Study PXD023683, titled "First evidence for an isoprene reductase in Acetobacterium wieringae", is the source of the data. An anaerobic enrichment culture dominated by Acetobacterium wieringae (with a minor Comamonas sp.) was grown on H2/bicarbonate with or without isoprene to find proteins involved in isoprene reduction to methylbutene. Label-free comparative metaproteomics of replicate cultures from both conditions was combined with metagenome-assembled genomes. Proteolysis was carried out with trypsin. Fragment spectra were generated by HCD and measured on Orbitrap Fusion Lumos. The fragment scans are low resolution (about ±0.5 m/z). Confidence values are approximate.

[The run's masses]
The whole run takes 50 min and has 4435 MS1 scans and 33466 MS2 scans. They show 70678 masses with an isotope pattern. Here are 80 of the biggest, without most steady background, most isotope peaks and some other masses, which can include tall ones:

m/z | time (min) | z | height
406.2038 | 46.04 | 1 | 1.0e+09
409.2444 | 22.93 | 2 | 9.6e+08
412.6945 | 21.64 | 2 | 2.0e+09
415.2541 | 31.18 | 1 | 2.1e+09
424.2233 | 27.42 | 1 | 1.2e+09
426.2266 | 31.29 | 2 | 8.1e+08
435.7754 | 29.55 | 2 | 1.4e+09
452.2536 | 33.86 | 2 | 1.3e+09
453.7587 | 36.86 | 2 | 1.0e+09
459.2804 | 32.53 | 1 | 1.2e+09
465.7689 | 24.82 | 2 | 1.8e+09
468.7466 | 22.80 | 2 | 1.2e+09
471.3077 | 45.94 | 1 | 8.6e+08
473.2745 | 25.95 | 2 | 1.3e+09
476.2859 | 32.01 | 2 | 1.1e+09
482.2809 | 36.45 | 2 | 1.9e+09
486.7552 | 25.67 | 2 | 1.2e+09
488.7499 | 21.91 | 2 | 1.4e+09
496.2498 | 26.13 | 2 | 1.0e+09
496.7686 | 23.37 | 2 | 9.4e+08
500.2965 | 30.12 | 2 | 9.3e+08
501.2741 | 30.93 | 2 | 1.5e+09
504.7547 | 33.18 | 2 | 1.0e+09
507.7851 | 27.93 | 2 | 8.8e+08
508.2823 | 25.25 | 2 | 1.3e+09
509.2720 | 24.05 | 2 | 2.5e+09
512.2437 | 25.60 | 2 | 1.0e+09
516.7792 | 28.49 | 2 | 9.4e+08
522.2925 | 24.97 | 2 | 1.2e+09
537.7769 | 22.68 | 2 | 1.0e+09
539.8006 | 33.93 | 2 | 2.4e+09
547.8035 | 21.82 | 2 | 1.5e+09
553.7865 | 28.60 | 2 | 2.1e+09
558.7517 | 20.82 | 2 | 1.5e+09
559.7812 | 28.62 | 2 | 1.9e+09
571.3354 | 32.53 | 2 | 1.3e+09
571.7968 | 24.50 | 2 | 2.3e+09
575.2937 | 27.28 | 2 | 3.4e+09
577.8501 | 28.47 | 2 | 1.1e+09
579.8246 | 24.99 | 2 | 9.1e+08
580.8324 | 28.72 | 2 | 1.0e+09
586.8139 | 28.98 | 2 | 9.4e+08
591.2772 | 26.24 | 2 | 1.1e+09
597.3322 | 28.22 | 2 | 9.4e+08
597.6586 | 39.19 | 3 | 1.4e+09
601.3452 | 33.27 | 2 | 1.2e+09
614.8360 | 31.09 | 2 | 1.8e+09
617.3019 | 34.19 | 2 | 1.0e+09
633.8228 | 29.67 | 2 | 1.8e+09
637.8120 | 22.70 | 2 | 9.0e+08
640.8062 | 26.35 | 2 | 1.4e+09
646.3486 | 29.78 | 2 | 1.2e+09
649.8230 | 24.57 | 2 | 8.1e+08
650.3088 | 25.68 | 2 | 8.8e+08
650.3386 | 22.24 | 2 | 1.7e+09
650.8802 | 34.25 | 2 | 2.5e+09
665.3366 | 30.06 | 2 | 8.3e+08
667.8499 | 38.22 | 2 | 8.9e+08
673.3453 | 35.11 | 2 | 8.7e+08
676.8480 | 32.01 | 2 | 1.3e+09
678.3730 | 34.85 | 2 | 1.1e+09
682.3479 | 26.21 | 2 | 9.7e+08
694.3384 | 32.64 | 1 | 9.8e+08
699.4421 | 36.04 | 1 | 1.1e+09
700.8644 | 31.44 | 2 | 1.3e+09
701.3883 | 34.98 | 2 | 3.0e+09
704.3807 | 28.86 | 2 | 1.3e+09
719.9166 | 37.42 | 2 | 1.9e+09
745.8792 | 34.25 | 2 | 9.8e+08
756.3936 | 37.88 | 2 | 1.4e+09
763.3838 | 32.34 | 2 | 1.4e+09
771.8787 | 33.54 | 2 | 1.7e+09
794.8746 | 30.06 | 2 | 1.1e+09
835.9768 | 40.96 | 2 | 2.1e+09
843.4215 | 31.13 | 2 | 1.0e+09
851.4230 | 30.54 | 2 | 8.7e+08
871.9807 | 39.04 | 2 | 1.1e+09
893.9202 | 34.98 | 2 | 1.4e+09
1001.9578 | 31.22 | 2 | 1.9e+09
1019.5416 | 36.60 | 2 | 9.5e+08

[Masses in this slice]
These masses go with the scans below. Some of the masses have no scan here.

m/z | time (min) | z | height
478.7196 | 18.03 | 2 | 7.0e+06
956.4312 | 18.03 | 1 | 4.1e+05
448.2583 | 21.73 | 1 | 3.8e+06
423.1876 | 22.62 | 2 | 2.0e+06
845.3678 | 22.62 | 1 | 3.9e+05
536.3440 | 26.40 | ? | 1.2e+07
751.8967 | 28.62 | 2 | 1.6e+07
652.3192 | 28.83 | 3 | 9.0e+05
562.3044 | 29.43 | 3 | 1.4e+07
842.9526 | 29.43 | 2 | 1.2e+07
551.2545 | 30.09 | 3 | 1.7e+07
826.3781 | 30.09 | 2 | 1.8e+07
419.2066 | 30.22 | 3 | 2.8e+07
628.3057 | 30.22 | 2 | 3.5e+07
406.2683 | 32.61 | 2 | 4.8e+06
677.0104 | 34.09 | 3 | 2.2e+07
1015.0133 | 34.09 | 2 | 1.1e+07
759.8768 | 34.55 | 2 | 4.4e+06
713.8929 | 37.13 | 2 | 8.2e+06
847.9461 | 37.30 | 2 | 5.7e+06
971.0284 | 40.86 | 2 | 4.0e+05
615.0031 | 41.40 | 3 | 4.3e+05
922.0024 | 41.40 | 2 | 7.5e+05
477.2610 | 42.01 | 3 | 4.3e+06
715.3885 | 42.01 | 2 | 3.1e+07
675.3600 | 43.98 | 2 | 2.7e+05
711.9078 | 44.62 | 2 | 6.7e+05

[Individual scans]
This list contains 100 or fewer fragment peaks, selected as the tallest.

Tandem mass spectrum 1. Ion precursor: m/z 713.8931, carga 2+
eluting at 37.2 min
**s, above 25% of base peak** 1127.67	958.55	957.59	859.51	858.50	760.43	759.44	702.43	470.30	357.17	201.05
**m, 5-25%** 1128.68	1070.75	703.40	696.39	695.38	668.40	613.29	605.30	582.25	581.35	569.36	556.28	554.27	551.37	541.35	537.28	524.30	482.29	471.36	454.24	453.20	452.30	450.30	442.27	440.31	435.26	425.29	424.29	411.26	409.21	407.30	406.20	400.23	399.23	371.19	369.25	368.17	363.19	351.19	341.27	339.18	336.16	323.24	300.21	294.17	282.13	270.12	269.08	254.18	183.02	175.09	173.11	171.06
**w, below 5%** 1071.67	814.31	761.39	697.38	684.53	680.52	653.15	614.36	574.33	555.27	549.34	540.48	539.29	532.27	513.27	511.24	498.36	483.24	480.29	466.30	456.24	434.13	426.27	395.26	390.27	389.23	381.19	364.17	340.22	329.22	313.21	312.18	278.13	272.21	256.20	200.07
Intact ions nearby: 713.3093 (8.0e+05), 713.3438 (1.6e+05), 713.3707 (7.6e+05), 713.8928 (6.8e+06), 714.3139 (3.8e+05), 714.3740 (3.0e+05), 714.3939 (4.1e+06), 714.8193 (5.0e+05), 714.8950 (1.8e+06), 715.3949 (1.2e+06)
Peak identities:
| m/z | ion |
|---|---|
| 278.13 | y2 +MK |
| 409.21 | y3 +M |
| 605.30 | y5 +PV |
| 702.43 | y6 +P |
| 759.44 | y7 +G |
| 858.50 | y8 +V |
| 957.59 | y9 +V |
| 1070.75 | y10 +I |
| 1127.67 | y11 +G |
| 201.05 | b2 +EA |
| 300.21 | b3 +V |
| 357.17 | b4 +G |
| 470.30 | b5 +I |
| 569.36 | b6 +V |
| 668.40 | b7 +V |
| 183.02 | b2-H2O |
| 282.13 | b3-H2O |
| 339.18 | b4-H2O |
| 452.30 | b5-H2O |
| 551.37 | b6-H2O |
| 173.11 | a2 |
| 272.21 | a3 |
| 329.22 | a4 |
| 442.27 | a5 |
| 541.35 | a6 |
| 453.20 | b5-H2O isotope |
| 471.36 | b5 isotope |
| 703.40 | y6 isotope |
| 760.43 | y7 isotope |
| 859.51 | y8 isotope |
| 958.55 | y9 isotope |
| 1071.67 | y10 isotope |
| 1128.68 | y11 isotope |
Best hit: EAVGIVVGPPVMMK [99%]

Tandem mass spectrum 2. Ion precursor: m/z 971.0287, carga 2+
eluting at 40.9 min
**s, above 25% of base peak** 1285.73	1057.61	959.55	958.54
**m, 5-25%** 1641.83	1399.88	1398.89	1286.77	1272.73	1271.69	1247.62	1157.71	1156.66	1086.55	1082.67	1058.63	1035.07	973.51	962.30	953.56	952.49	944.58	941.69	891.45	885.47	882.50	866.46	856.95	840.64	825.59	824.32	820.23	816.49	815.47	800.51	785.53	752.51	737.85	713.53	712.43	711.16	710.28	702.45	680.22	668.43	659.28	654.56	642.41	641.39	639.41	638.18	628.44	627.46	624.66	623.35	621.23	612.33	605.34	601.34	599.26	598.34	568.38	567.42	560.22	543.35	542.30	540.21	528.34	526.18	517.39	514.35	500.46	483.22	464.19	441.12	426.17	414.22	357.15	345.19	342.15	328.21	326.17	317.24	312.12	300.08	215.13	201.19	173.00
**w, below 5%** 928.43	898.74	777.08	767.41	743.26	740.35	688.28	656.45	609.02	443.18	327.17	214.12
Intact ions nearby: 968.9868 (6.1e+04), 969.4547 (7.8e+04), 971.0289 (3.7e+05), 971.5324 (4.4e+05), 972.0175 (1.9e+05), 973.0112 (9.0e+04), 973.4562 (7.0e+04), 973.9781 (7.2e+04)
Peak identities:
| m/z | ion |
|---|---|
| 958.54 | y9 |
| 1057.61 | y10 +V |
| 1156.66 | y11 +V |
| 1285.73 | y12 +E |
| 1398.89 | y13 +L |
| 1641.83 | y15 +NE |
| 201.19 | b2 +TV |
| 414.22 | b4 +VN |
| 543.35 | b5 +E |
| 656.45 | b6 +L |
| 785.53 | b7 +E |
| 342.15 | y3-H2O |
| 712.43 | y7-H2O |
| 713.53 | y7-NH3 |
| 767.41 | b7-H2O |
| 866.46 | b8-H2O |
| 959.55 | y9 isotope |
| 1058.63 | y10 isotope |
| 1157.71 | y11 isotope |
| 1286.77 | y12 isotope |
| 1399.88 | y13 isotope |
Best hit: TVVNELEVVPMVSALGQR [90%]

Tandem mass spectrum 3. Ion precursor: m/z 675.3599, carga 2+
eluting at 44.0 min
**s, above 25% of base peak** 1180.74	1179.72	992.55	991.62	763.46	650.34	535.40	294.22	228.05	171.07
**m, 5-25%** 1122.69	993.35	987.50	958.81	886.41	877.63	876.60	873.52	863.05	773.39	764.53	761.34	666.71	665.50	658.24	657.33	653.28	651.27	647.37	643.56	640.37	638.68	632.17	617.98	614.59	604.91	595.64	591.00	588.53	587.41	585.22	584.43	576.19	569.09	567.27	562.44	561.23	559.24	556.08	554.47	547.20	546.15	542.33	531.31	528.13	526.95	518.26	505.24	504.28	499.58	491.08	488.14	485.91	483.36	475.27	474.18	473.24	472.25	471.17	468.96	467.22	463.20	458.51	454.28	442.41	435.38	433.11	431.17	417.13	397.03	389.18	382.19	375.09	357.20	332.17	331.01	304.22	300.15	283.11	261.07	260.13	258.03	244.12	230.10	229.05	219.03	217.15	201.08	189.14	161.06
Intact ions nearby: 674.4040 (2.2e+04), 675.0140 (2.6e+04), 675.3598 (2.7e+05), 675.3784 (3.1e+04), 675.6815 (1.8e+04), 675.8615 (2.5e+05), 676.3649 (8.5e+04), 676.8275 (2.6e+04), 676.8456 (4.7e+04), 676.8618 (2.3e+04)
Peak identities:
| m/z | ion |
|---|---|
| 294.22 | y2 +FK |
| 535.40 | y4 +QI |
| 650.34 | y5 +D |
| 763.46 | y6 +I |
| 382.19 | y6^2 |
| 876.60 | y7 +I |
| 991.62 | y8 +D |
| 1122.69 | y9 +M |
| 1179.72 | y10 +G |
| 171.07 | b2 +AV |
| 228.05 | b3 +G |
| 474.18 | b5 +MD |
| 587.41 | b6 +I |
| 651.27 | y5 isotope |
| 764.53 | y6 isotope |
| 877.63 | y7 isotope |
| 992.55 | y8 isotope |
| 1180.74 | y10 isotope |
Best hit: AVGMDIIDQIFK [99%]

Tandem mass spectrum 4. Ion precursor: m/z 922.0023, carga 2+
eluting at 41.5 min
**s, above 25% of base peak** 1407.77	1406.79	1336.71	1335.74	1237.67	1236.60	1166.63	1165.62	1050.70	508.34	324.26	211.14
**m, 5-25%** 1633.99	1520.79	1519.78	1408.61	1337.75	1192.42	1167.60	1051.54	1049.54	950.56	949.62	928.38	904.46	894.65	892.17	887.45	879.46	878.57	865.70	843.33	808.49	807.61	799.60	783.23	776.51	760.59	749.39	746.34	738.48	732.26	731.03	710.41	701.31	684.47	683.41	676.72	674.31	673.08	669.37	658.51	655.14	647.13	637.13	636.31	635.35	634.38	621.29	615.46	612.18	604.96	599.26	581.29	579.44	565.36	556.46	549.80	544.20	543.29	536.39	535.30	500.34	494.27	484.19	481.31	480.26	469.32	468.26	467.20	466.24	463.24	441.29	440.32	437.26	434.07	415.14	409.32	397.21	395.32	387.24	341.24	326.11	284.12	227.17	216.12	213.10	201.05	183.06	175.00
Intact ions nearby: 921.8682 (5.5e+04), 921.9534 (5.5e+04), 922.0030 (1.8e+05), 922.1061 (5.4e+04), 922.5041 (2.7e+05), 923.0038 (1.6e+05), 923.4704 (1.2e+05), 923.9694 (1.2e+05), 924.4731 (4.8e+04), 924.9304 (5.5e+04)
Peak identities:
| m/z | ion |
|---|---|
| 175.00 | y1 +R |
| 634.38 | y5 |
| 749.39 | y6 +D |
| 878.57 | y7 +E |
| 949.62 | y8 +A |
| 1050.70 | y9 +T |
| 1165.62 | y10 +D |
| 1236.60 | y11 +A |
| 1335.74 | y12 +V |
| 1406.79 | y13 +A |
| 1519.78 | y14 +L |
| 760.59 | y14^2 |
| 865.70 | y16^2 +PL |
| 211.14 | b2 +LP |
| 324.26 | b3 +L |
| 437.26 | b4 +L |
| 508.34 | b5 +A |
| 894.65 | b9 |
| 409.32 | a4 |
| 579.44 | a6 |
| 1051.54 | y9 isotope |
| 1237.67 | y11 isotope |
| 1336.71 | y12 isotope |
| 1407.77 | y13 isotope |
| 1520.79 | y14 isotope |
Best hit: LPLLAVADTAEDAQFLR [99%]

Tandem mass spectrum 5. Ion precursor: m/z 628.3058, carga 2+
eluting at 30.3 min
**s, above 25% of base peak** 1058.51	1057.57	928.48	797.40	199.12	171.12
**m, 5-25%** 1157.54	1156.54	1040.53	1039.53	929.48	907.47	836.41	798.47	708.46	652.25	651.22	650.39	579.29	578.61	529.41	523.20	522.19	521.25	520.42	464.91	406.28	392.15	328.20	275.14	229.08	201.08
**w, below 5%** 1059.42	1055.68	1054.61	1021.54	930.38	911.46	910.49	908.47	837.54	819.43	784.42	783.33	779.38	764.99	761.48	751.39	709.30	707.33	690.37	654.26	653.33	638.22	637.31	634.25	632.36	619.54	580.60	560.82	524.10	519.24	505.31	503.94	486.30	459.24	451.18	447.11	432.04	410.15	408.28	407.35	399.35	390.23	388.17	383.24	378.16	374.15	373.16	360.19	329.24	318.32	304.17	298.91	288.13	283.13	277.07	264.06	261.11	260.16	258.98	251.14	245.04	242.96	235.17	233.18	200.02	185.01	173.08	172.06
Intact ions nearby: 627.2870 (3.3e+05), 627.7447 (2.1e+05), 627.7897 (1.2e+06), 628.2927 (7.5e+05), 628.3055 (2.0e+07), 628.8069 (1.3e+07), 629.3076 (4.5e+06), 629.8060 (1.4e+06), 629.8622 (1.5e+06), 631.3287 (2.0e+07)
Peak identities:
| m/z | ion |
|---|---|
| 275.14 | y2 +KK |
| 406.28 | y3 +M |
| 521.25 | y4 +D |
| 650.39 | y5 +E |
| 797.40 | y6 +F |
| 399.35 | y6^2 |
| 928.48 | y7 +M |
| 1057.57 | y8 +E |
| 529.41 | y8^2 |
| 1156.54 | y9 +V |
| 578.61 | y9^2 |
| 199.12 | b2 +VV |
| 328.20 | b3 +E |
| 459.24 | b4 +M |
| 632.36 | y5-H2O |
| 910.49 | y7-H2O |
| 911.46 | y7-NH3 |
| 1039.53 | y8-H2O |
| 520.42 | y8-H2O^2 |
| 171.12 | a2 |
| 707.33 | a6 |
| 407.35 | y3 isotope |
| 798.47 | y6 isotope |
| 929.48 | y7 isotope |
| 1040.53 | y8-H2O isotope |
| 1058.51 | y8 isotope |
| 1157.54 | y9 isotope |
Best hit: VVEMFEDMKK [99%]

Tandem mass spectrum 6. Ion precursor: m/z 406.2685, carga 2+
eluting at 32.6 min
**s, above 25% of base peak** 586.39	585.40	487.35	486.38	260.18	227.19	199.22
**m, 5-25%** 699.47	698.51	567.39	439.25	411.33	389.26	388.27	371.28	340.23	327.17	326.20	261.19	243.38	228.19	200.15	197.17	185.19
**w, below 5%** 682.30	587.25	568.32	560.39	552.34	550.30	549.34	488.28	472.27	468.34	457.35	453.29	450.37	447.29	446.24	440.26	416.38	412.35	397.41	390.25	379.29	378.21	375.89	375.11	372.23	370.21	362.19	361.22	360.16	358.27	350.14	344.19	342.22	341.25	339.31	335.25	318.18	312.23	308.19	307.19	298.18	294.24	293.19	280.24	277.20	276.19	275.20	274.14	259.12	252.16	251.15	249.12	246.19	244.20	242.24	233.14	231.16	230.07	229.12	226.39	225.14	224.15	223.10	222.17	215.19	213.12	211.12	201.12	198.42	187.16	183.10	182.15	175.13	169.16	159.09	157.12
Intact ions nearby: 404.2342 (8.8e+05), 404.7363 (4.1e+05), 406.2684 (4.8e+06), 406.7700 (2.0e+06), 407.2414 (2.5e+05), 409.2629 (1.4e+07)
Peak identities:
| m/z | ion |
|---|---|
| 260.18 | y2 +IK |
| 389.26 | y3 +E |
| 486.38 | y4 +P |
| 585.40 | y5 +V |
| 698.51 | y6 +I |
| 227.19 | b2 +II |
| 326.20 | b3 +V |
| 242.24 | y2-H2O |
| 371.28 | y3-H2O |
| 468.34 | y4-H2O |
| 567.39 | y5-H2O |
| 308.19 | b3-H2O |
| 199.22 | a2 |
| 390.25 | y3 isotope |
| 487.35 | y4 isotope |
| 586.39 | y5 isotope |
| 699.47 | y6 isotope |
Best hit: IIVPEIK [95%]

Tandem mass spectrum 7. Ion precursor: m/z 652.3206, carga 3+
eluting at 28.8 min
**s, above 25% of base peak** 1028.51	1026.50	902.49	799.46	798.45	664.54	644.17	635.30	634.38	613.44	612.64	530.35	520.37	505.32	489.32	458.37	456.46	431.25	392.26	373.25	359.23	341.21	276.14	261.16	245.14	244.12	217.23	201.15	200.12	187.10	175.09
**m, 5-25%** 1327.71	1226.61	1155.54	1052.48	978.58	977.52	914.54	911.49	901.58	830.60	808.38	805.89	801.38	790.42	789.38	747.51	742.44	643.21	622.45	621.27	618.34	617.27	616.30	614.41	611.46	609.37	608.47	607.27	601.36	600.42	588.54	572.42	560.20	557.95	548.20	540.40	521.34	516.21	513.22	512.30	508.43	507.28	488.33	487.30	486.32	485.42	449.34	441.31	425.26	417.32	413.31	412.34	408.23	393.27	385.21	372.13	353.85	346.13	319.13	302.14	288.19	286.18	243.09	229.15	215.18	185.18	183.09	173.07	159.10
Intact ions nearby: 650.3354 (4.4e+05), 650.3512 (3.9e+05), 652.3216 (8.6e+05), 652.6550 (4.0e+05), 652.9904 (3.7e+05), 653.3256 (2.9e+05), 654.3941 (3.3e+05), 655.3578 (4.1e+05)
Peak identities:
| m/z | ion |
|---|---|
| 175.09 | y1 +R |
| 276.14 | y2 +T |
| 512.30 | y4 +VH |
| 798.45 | y8 |
| 911.49 | y9 +L |
| 1026.50 | y10 +D |
| 1155.54 | y11 +E |
| 1226.61 | y12 +A |
| 1327.71 | y13 +T |
| 664.54 | y13^2 |
| 244.12 | b3 +AAT |
| 456.46 | y9^2 or b10-H2O^2 |
| 799.46 | y8 isotope |
Best hit: AATGEVVTAEDLGGGDVHTR [95%]

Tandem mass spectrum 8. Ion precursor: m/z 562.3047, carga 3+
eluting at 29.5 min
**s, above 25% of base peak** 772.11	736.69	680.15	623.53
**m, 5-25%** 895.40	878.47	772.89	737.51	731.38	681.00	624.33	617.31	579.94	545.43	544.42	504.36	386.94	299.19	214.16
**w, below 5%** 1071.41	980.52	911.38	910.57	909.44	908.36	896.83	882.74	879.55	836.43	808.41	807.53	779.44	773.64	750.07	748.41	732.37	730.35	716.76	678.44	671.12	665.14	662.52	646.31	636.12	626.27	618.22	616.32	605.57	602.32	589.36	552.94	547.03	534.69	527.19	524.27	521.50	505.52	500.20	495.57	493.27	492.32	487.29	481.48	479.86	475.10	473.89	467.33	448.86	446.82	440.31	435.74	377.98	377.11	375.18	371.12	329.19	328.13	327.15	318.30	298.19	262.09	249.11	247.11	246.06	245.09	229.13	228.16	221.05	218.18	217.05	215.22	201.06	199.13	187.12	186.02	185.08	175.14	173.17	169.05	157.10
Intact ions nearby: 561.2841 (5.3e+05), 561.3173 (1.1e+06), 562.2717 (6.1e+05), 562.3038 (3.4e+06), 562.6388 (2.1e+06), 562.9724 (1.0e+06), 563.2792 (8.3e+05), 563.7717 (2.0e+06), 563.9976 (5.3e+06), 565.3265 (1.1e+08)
Peak identities:
| m/z | ion |
|---|---|
| 175.14 | y1 +R |
| 487.29 | y4 +AQI |
| 479.86 | y8^2 |
| 544.42 | y9^2 +E |
| 579.94 | y10^2 +A |
| 623.53 | y11^2 +S |
| 680.15 | y12^2 +L |
| 736.69 | y13^2 +I |
| 772.11 | y14^2 +A |
| 807.53 | y15^2 +A |
| 214.16 | b3 +AAA |
| 327.15 | b4 +I |
| 440.31 | b5 +L |
| 386.94 | y6^2 or y10^3 |
Best hit: AAAILSAEADREAQIR [99%]

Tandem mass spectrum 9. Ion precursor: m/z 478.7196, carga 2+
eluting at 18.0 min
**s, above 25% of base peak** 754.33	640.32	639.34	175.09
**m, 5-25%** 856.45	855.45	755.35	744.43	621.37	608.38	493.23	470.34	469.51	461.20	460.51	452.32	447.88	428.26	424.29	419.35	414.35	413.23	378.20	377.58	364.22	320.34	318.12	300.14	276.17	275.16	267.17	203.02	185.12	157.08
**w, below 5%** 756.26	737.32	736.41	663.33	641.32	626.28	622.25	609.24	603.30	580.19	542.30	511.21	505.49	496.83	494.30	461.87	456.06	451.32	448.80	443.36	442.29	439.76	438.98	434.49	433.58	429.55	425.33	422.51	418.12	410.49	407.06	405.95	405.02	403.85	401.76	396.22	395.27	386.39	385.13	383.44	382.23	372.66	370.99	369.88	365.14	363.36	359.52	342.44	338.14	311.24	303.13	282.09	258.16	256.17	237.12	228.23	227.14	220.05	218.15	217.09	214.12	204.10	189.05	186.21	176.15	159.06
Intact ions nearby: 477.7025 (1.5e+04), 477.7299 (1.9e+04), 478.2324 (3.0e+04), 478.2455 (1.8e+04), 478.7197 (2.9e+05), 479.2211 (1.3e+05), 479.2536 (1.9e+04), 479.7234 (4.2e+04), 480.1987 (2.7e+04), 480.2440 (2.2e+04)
Peak identities:
| m/z | ion |
|---|---|
| 276.17 | y2 +EK |
| 413.23 | y3 +H |
| 542.30 | y4 +E |
| 639.34 | y5 +P |
| 320.34 | y5^2 |
| 754.33 | y6 +D |
| 377.58 | y6^2 |
| 855.45 | y7 +T |
| 203.02 | b2 +TT |
| 318.12 | b3 +D |
| 258.16 | y2-H2O |
| 396.22 | y3-NH3 |
| 737.32 | y6-NH3 |
| 185.12 | b2-H2O |
| 300.14 | b3-H2O |
| 663.33 | b6-H2O |
| 175.09 | a2 |
| 469.51 | p-H2O^2 |
| 640.32 | y5 isotope |
| 755.35 | y6 isotope |
| 856.45 | y7 isotope |
Best hit: TTDPEHEK [99%]

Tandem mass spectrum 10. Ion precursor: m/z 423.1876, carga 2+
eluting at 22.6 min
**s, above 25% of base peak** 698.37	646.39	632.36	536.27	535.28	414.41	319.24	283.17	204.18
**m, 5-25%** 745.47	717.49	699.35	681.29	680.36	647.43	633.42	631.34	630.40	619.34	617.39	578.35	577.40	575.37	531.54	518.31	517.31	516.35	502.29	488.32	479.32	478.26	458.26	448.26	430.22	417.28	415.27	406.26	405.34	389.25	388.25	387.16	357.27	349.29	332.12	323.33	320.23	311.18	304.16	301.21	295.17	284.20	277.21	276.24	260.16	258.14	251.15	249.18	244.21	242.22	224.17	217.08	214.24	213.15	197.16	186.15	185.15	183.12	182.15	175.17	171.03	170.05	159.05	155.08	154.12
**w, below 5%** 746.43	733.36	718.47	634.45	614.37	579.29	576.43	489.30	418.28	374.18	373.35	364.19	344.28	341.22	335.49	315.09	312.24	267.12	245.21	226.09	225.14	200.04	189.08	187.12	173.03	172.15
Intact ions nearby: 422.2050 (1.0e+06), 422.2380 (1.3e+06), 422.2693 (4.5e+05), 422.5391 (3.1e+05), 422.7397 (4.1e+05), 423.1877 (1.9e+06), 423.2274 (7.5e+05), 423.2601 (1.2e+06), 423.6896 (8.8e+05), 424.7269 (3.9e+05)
Peak identities:
| m/z | ion |
|---|---|
| 204.18 | y2 +GK |
| 319.24 | y3 +D |
| 448.26 | y4 +E |
| 535.28 | y5 +S |
| 698.37 | y6 +Y |
| 311.18 | b2 +FY |
| 301.21 | y3-H2O |
| 430.22 | y4-H2O |
| 517.31 | y5-H2O |
| 680.36 | y6-H2O |
| 283.17 | a2 |
| 414.41 | p-H2O^2 |
| 536.27 | y5 isotope |
Best hit: FYSEDGK [99%]

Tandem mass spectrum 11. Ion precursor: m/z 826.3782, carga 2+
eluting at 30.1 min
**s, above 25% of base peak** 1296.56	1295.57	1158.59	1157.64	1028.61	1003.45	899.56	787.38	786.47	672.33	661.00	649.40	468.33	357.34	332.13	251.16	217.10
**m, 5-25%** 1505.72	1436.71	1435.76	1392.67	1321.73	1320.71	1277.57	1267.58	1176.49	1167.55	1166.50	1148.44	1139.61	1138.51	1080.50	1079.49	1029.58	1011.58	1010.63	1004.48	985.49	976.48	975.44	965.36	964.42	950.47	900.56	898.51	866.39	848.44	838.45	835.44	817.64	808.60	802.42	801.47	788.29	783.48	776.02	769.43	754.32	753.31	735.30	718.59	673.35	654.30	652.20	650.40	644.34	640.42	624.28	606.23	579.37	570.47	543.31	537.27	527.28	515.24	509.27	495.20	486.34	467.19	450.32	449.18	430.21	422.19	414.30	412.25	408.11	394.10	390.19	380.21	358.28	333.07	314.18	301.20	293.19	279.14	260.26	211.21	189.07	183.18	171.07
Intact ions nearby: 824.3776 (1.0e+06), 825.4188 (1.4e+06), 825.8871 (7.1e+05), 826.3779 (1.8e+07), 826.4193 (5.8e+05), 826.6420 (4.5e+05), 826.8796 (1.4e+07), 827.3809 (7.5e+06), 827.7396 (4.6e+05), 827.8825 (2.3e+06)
Peak identities:
| m/z | ion |
|---|---|
| 260.26 | y2 +IK |
| 357.34 | y3 +P |
| 486.34 | y4 +E |
| 649.40 | y5 +Y |
| 786.47 | y6 +H |
| 899.56 | y7 +L |
| 450.32 | y7^2 |
| 1028.61 | y8 +E |
| 1157.64 | y9 +E |
| 579.37 | y9^2 |
| 1320.71 | y10 +Y |
| 661.00 | y10^2 |
| 1435.76 | y11 +D |
| 718.59 | y11^2 |
| 776.02 | y12^2 +D |
| 217.10 | b2 +TD |
| 332.13 | b3 +D |
| 495.20 | b4 +Y |
| 624.28 | b5 +E |
| 753.31 | b6 +E |
| 866.39 | b7 +L |
| 1003.45 | b8 +H |
| 1166.50 | b9 +Y |
| 1295.57 | b10 +E |
| 1392.67 | b11 +P |
| 1505.72 | b12 +I |
| 468.33 | y4-H2O |
| 769.43 | y6-NH3 |
| 1010.63 | y8-H2O |
| 1011.58 | y8-NH3 |
| 1139.61 | y9-H2O |
| 570.47 | y9-H2O^2 |
| 314.18 | b3-H2O |
| 606.23 | b5-H2O |
| 735.30 | b6-H2O |
| 848.44 | b7-H2O |
| 985.49 | b8-H2O |
| 1148.44 | b9-H2O |
| 1277.57 | b10-H2O |
| 189.07 | a2 |
| 467.19 | a4 |
| 838.45 | a7 |
| 975.44 | a8 |
| 1138.51 | a9 |
| 1267.58 | a10 |
| 817.64 | p-H2O^2 |
| 358.28 | y3 isotope |
| 650.40 | y5 isotope |
| 754.32 | b6 isotope |
| 787.38 | y6 isotope |
| 900.56 | y7 isotope |
| 1004.48 | b8 isotope |
| 1029.58 | y8 isotope |
| 1158.59 | y9 isotope |
| 1167.55 | b9 isotope |
| 1296.56 | b10 isotope |
| 1321.73 | y10 isotope |
| 1436.71 | y11 isotope |
Best hit: TDDYEELHYEPIK [99%]

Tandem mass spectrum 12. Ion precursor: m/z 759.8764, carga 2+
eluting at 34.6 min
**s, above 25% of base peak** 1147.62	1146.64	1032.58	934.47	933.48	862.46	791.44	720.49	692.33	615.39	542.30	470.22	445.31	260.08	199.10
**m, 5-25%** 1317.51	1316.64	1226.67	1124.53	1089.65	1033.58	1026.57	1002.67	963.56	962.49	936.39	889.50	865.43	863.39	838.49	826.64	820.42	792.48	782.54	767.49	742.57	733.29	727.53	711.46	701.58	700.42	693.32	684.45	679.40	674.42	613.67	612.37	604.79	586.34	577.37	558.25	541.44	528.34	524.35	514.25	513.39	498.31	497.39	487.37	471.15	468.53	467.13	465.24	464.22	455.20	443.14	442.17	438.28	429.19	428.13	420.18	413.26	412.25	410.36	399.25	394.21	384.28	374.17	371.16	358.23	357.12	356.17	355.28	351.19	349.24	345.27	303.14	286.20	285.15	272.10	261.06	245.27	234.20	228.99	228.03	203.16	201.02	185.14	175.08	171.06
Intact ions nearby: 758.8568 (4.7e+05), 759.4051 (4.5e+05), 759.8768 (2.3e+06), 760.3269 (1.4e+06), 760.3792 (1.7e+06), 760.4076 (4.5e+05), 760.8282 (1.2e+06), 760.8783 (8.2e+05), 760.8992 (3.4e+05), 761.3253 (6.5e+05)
Peak identities:
| m/z | ion |
|---|---|
| 234.20 | y2 +SK |
| 349.24 | y3 +D |
| 464.22 | y4 +D |
| 577.37 | y5 +I |
| 692.33 | y6 +D |
| 791.44 | y7 +V |
| 862.46 | y8 +A |
| 933.48 | y9 +A |
| 1032.58 | y10 +V |
| 1146.64 | y11 +N |
| 1316.64 | y13 +GL |
| 203.16 | b2 +AM |
| 260.08 | b3 +G |
| 487.37 | b5 +LN |
| 586.34 | b6 +V |
| 185.14 | b2-H2O |
| 355.28 | b4-H2O |
| 470.22 | b5-NH3 |
| 175.08 | a2 |
| 345.27 | a4 |
| 465.24 | y4 isotope |
| 693.32 | y6 isotope |
| 792.48 | y7 isotope |
| 863.39 | y8 isotope |
| 934.47 | y9 isotope |
| 1033.58 | y10 isotope |
| 1147.62 | y11 isotope |
| 1317.51 | y13 isotope |
Best hit: AMGLNVAAVDIDDSK [99%]

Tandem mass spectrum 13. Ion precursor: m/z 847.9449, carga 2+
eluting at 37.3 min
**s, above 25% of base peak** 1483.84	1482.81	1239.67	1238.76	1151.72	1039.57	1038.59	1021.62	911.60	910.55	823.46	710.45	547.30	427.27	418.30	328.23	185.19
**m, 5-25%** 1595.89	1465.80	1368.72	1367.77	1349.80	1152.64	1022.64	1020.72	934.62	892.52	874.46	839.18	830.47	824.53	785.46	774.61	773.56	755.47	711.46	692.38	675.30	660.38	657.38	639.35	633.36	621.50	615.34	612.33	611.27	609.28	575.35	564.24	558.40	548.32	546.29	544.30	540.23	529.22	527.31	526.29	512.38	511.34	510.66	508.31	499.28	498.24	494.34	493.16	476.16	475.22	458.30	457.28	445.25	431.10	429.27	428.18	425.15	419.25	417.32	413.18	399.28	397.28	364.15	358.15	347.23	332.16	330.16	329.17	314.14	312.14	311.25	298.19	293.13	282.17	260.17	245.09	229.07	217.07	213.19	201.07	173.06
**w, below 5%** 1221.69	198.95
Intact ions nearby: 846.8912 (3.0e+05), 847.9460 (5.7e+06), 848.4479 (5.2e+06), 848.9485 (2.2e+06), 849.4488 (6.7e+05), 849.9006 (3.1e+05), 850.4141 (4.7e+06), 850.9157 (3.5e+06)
Peak identities:
| m/z | ion |
|---|---|
| 260.17 | y2 +IK |
| 347.23 | y3 +S |
| 418.30 | y4 +A |
| 547.30 | y5 +E |
| 710.45 | y6 +Y |
| 823.46 | y7 +I |
| 910.55 | y8 +S |
| 1038.59 | y9 +Q |
| 1151.72 | y10 +I |
| 1238.76 | y11 +S |
| 1367.77 | y12 +E |
| 1482.81 | y13 +D |
| 1595.89 | y14 +L |
| 213.19 | b2 +VL |
| 328.23 | b3 +D |
| 457.28 | b4 +E |
| 544.30 | b5 +S |
| 657.38 | b6 +I |
| 785.46 | b7 +Q |
| 692.38 | y6-H2O |
| 892.52 | y8-H2O |
| 1221.69 | y11-NH3 |
| 1349.80 | y12-H2O |
| 1465.80 | y13-NH3 |
| 526.29 | b5-H2O |
| 639.35 | b6-H2O |
| 185.19 | a2 |
| 419.25 | y4 isotope |
| 548.32 | y5 isotope |
| 711.46 | y6 isotope |
| 824.53 | y7 isotope |
| 911.60 | y8 isotope |
| 1039.57 | y9 isotope |
| 1152.64 | y10 isotope |
| 1239.67 | y11 isotope |
| 1368.72 | y12 isotope |
| 1483.84 | y13 isotope |
Best hit: VLDESIQSIYEASIK [99%]

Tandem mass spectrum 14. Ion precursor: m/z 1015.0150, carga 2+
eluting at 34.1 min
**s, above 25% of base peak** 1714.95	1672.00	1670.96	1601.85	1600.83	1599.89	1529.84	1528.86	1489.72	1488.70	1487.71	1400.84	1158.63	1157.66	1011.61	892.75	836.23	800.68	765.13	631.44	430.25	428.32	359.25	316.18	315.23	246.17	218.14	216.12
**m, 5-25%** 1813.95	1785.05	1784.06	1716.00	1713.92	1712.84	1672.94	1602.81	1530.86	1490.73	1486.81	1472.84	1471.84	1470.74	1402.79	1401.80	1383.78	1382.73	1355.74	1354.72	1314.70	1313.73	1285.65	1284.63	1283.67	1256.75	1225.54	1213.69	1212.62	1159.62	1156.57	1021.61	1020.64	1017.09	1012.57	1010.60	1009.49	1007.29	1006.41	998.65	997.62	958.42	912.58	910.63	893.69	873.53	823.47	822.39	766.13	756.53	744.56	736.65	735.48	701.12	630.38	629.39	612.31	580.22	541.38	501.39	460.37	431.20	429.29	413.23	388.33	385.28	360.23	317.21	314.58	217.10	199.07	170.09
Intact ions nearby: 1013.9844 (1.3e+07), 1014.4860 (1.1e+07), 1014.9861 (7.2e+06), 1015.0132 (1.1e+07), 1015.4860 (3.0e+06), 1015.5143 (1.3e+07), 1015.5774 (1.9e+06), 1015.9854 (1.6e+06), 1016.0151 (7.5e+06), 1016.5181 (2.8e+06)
Peak identities:
| m/z | ion |
|---|---|
| 388.33 | y4 |
| 744.56 | y7 +DQL |
| 873.53 | y8 +E |
| 1020.64 | y9 +F |
| 1157.66 | y10 +H |
| 1256.75 | y11 +V |
| 1313.73 | y12 +G |
| 1400.84 | y13 +S |
| 1471.84 | y14 +A |
| 736.65 | y14^2 |
| 1528.86 | y15 +G |
| 1599.89 | y16 +A |
| 800.68 | y16^2 |
| 1670.96 | y17 +A |
| 836.23 | y17^2 |
| 1784.06 | y18 +I |
| 359.25 | b3 +NMI |
| 430.25 | b4 +A |
| 1009.49 | b11 |
| 1156.57 | b12 +F |
| 1712.84 | b17 |
| 413.23 | b4-NH3 |
| 541.38 | b6-NH3 |
| 612.31 | b7-NH3 |
| 218.14 | a2 |
| 246.17 | b2 or y2 |
| 501.39 | y5 or b5 |
| 629.39 | b7 or y6 |
| 701.12 | y13^2 or b14^2 |
| 765.13 | y15^2 or b15^2 |
| 892.75 | y18^2 or b18^2 |
| 1382.73 | b14-H2O or y13-H2O |
| 360.23 | b3 isotope |
| 431.20 | b4 isotope |
| 1021.61 | y9 isotope |
| 1158.63 | y10 isotope |
| 1314.70 | y12 isotope |
| 1401.80 | y13 isotope |
| 1472.84 | y14 isotope |
| 1529.84 | y15 isotope |
| 1672.00 | y17 isotope |
| 1785.05 | y18 isotope |
Best hit: NMIAAGASGVHFEDQLAAVK [99%]

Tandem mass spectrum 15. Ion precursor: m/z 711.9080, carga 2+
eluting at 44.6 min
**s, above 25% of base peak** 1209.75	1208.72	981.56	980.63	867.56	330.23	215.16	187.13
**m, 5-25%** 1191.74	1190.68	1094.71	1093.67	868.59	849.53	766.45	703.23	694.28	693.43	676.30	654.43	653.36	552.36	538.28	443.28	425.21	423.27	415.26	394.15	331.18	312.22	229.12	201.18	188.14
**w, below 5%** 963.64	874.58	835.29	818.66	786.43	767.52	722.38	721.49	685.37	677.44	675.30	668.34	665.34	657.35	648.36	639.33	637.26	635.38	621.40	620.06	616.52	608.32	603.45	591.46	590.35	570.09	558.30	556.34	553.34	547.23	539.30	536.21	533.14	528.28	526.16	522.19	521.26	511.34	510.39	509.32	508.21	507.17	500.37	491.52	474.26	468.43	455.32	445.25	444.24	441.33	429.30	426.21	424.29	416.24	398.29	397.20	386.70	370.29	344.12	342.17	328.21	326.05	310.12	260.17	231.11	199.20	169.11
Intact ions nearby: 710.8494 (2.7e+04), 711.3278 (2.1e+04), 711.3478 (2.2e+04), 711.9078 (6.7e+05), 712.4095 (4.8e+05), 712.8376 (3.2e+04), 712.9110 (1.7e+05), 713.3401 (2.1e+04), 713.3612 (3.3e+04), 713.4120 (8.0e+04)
Peak identities:
| m/z | ion |
|---|---|
| 260.17 | y2 +LK |
| 423.27 | y3 +Y |
| 552.36 | y4 +E |
| 653.36 | y5 +T |
| 766.45 | y6 +L |
| 867.56 | y7 +T |
| 980.63 | y8 +L |
| 1093.67 | y9 +I |
| 1208.72 | y10 +D |
| 215.16 | b2 +TI |
| 330.23 | b3 +D |
| 443.28 | b4 +I |
| 556.34 | b5 +L |
| 657.35 | b6 +T |
| 635.38 | y5-H2O |
| 849.53 | y7-H2O |
| 1190.68 | y10-H2O |
| 312.22 | b3-H2O |
| 425.21 | b4-H2O |
| 639.33 | b6-H2O |
| 187.13 | a2 |
| 415.26 | a4 |
| 528.28 | a5 |
| 703.23 | p-H2O^2 |
| 424.29 | y3 isotope |
| 426.21 | b4-H2O isotope |
| 444.24 | b4 isotope |
| 553.34 | y4 isotope |
| 654.43 | y5 isotope |
| 767.52 | y6 isotope |
| 868.59 | y7 isotope |
| 981.56 | y8 isotope |
| 1094.71 | y9 isotope |
| 1209.75 | y10 isotope |
Best hit: TIDILTLTEYLK [99%]

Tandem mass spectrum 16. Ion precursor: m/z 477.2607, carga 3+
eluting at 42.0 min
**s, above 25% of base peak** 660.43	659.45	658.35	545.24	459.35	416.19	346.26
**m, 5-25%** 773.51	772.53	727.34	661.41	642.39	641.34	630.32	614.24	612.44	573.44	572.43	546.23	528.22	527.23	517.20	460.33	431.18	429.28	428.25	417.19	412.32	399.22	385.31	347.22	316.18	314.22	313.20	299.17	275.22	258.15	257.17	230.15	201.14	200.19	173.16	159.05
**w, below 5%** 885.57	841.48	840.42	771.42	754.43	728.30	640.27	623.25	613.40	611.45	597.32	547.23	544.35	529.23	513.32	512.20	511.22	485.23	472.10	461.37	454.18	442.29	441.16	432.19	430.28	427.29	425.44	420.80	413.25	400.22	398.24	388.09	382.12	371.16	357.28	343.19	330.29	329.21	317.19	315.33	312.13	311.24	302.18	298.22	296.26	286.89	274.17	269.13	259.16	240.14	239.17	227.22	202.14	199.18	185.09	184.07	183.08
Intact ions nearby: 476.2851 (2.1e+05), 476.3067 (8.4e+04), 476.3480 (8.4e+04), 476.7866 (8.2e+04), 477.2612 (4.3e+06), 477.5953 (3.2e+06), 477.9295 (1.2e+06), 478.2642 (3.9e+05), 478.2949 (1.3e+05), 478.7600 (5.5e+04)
Peak identities:
| m/z | ion |
|---|---|
| 275.22 | y2 +QK |
| 346.26 | y3 +A |
| 459.35 | y4 +I |
| 572.43 | y5 +L |
| 659.45 | y6 +S |
| 772.53 | y7 +I |
| 885.57 | y8 +I |
| 230.15 | b2 +ND |
| 416.19 | b3 +W |
| 545.24 | b4 +E |
| 658.35 | b5 +I |
| 771.42 | b6 +I |
| 258.15 | y2-NH3 |
| 398.24 | b3-H2O |
| 528.22 | b4-NH3 |
| 641.34 | b5-NH3 |
| 159.05 | imm. W |
| 417.19 | b3 isotope |
| 460.33 | y4 isotope |
| 529.23 | b4-NH3 isotope |
| 546.23 | b4 isotope |
| 573.44 | y5 isotope |
| 660.43 | y6 isotope |
| 773.51 | y7 isotope |
Best hit: NDWEIISLIAQK [99%]

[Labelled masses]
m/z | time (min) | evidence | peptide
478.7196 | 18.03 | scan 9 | TTDPEHEK
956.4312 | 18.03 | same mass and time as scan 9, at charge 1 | TTDPEHEK
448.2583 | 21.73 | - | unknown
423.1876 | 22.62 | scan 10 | FYSEDGK
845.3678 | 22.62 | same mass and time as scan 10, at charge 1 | FYSEDGK
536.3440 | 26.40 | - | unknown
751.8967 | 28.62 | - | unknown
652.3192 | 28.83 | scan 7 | AATGEVVTAEDLGGGDVHTR
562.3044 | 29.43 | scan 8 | AAAILSAEADREAQIR
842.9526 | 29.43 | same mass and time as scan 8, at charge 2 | AAAILSAEADREAQIR
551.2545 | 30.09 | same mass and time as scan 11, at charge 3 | TDDYEELHYEPIK
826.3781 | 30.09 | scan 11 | TDDYEELHYEPIK
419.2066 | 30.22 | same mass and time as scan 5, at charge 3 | VVEMFEDMKK
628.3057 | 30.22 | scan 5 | VVEMFEDMKK
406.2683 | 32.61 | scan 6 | IIVPEIK
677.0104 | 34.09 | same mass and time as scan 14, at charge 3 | NMIAAGASGVHFEDQLAAVK
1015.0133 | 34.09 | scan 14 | NMIAAGASGVHFEDQLAAVK
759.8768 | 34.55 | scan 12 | AMGLNVAAVDIDDSK
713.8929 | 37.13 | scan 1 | EAVGIVVGPPVMMK
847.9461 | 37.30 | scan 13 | VLDESIQSIYEASIK
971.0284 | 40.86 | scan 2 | TVVNELEVVPMVSALGQR
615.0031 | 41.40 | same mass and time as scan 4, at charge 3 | LPLLAVADTAEDAQFLR
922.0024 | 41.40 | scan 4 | LPLLAVADTAEDAQFLR
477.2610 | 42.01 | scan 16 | NDWEIISLIAQK
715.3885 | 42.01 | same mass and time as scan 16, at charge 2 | NDWEIISLIAQK
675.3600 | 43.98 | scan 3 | AVGMDIIDQIFK
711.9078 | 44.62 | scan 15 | TIDILTLTEYLK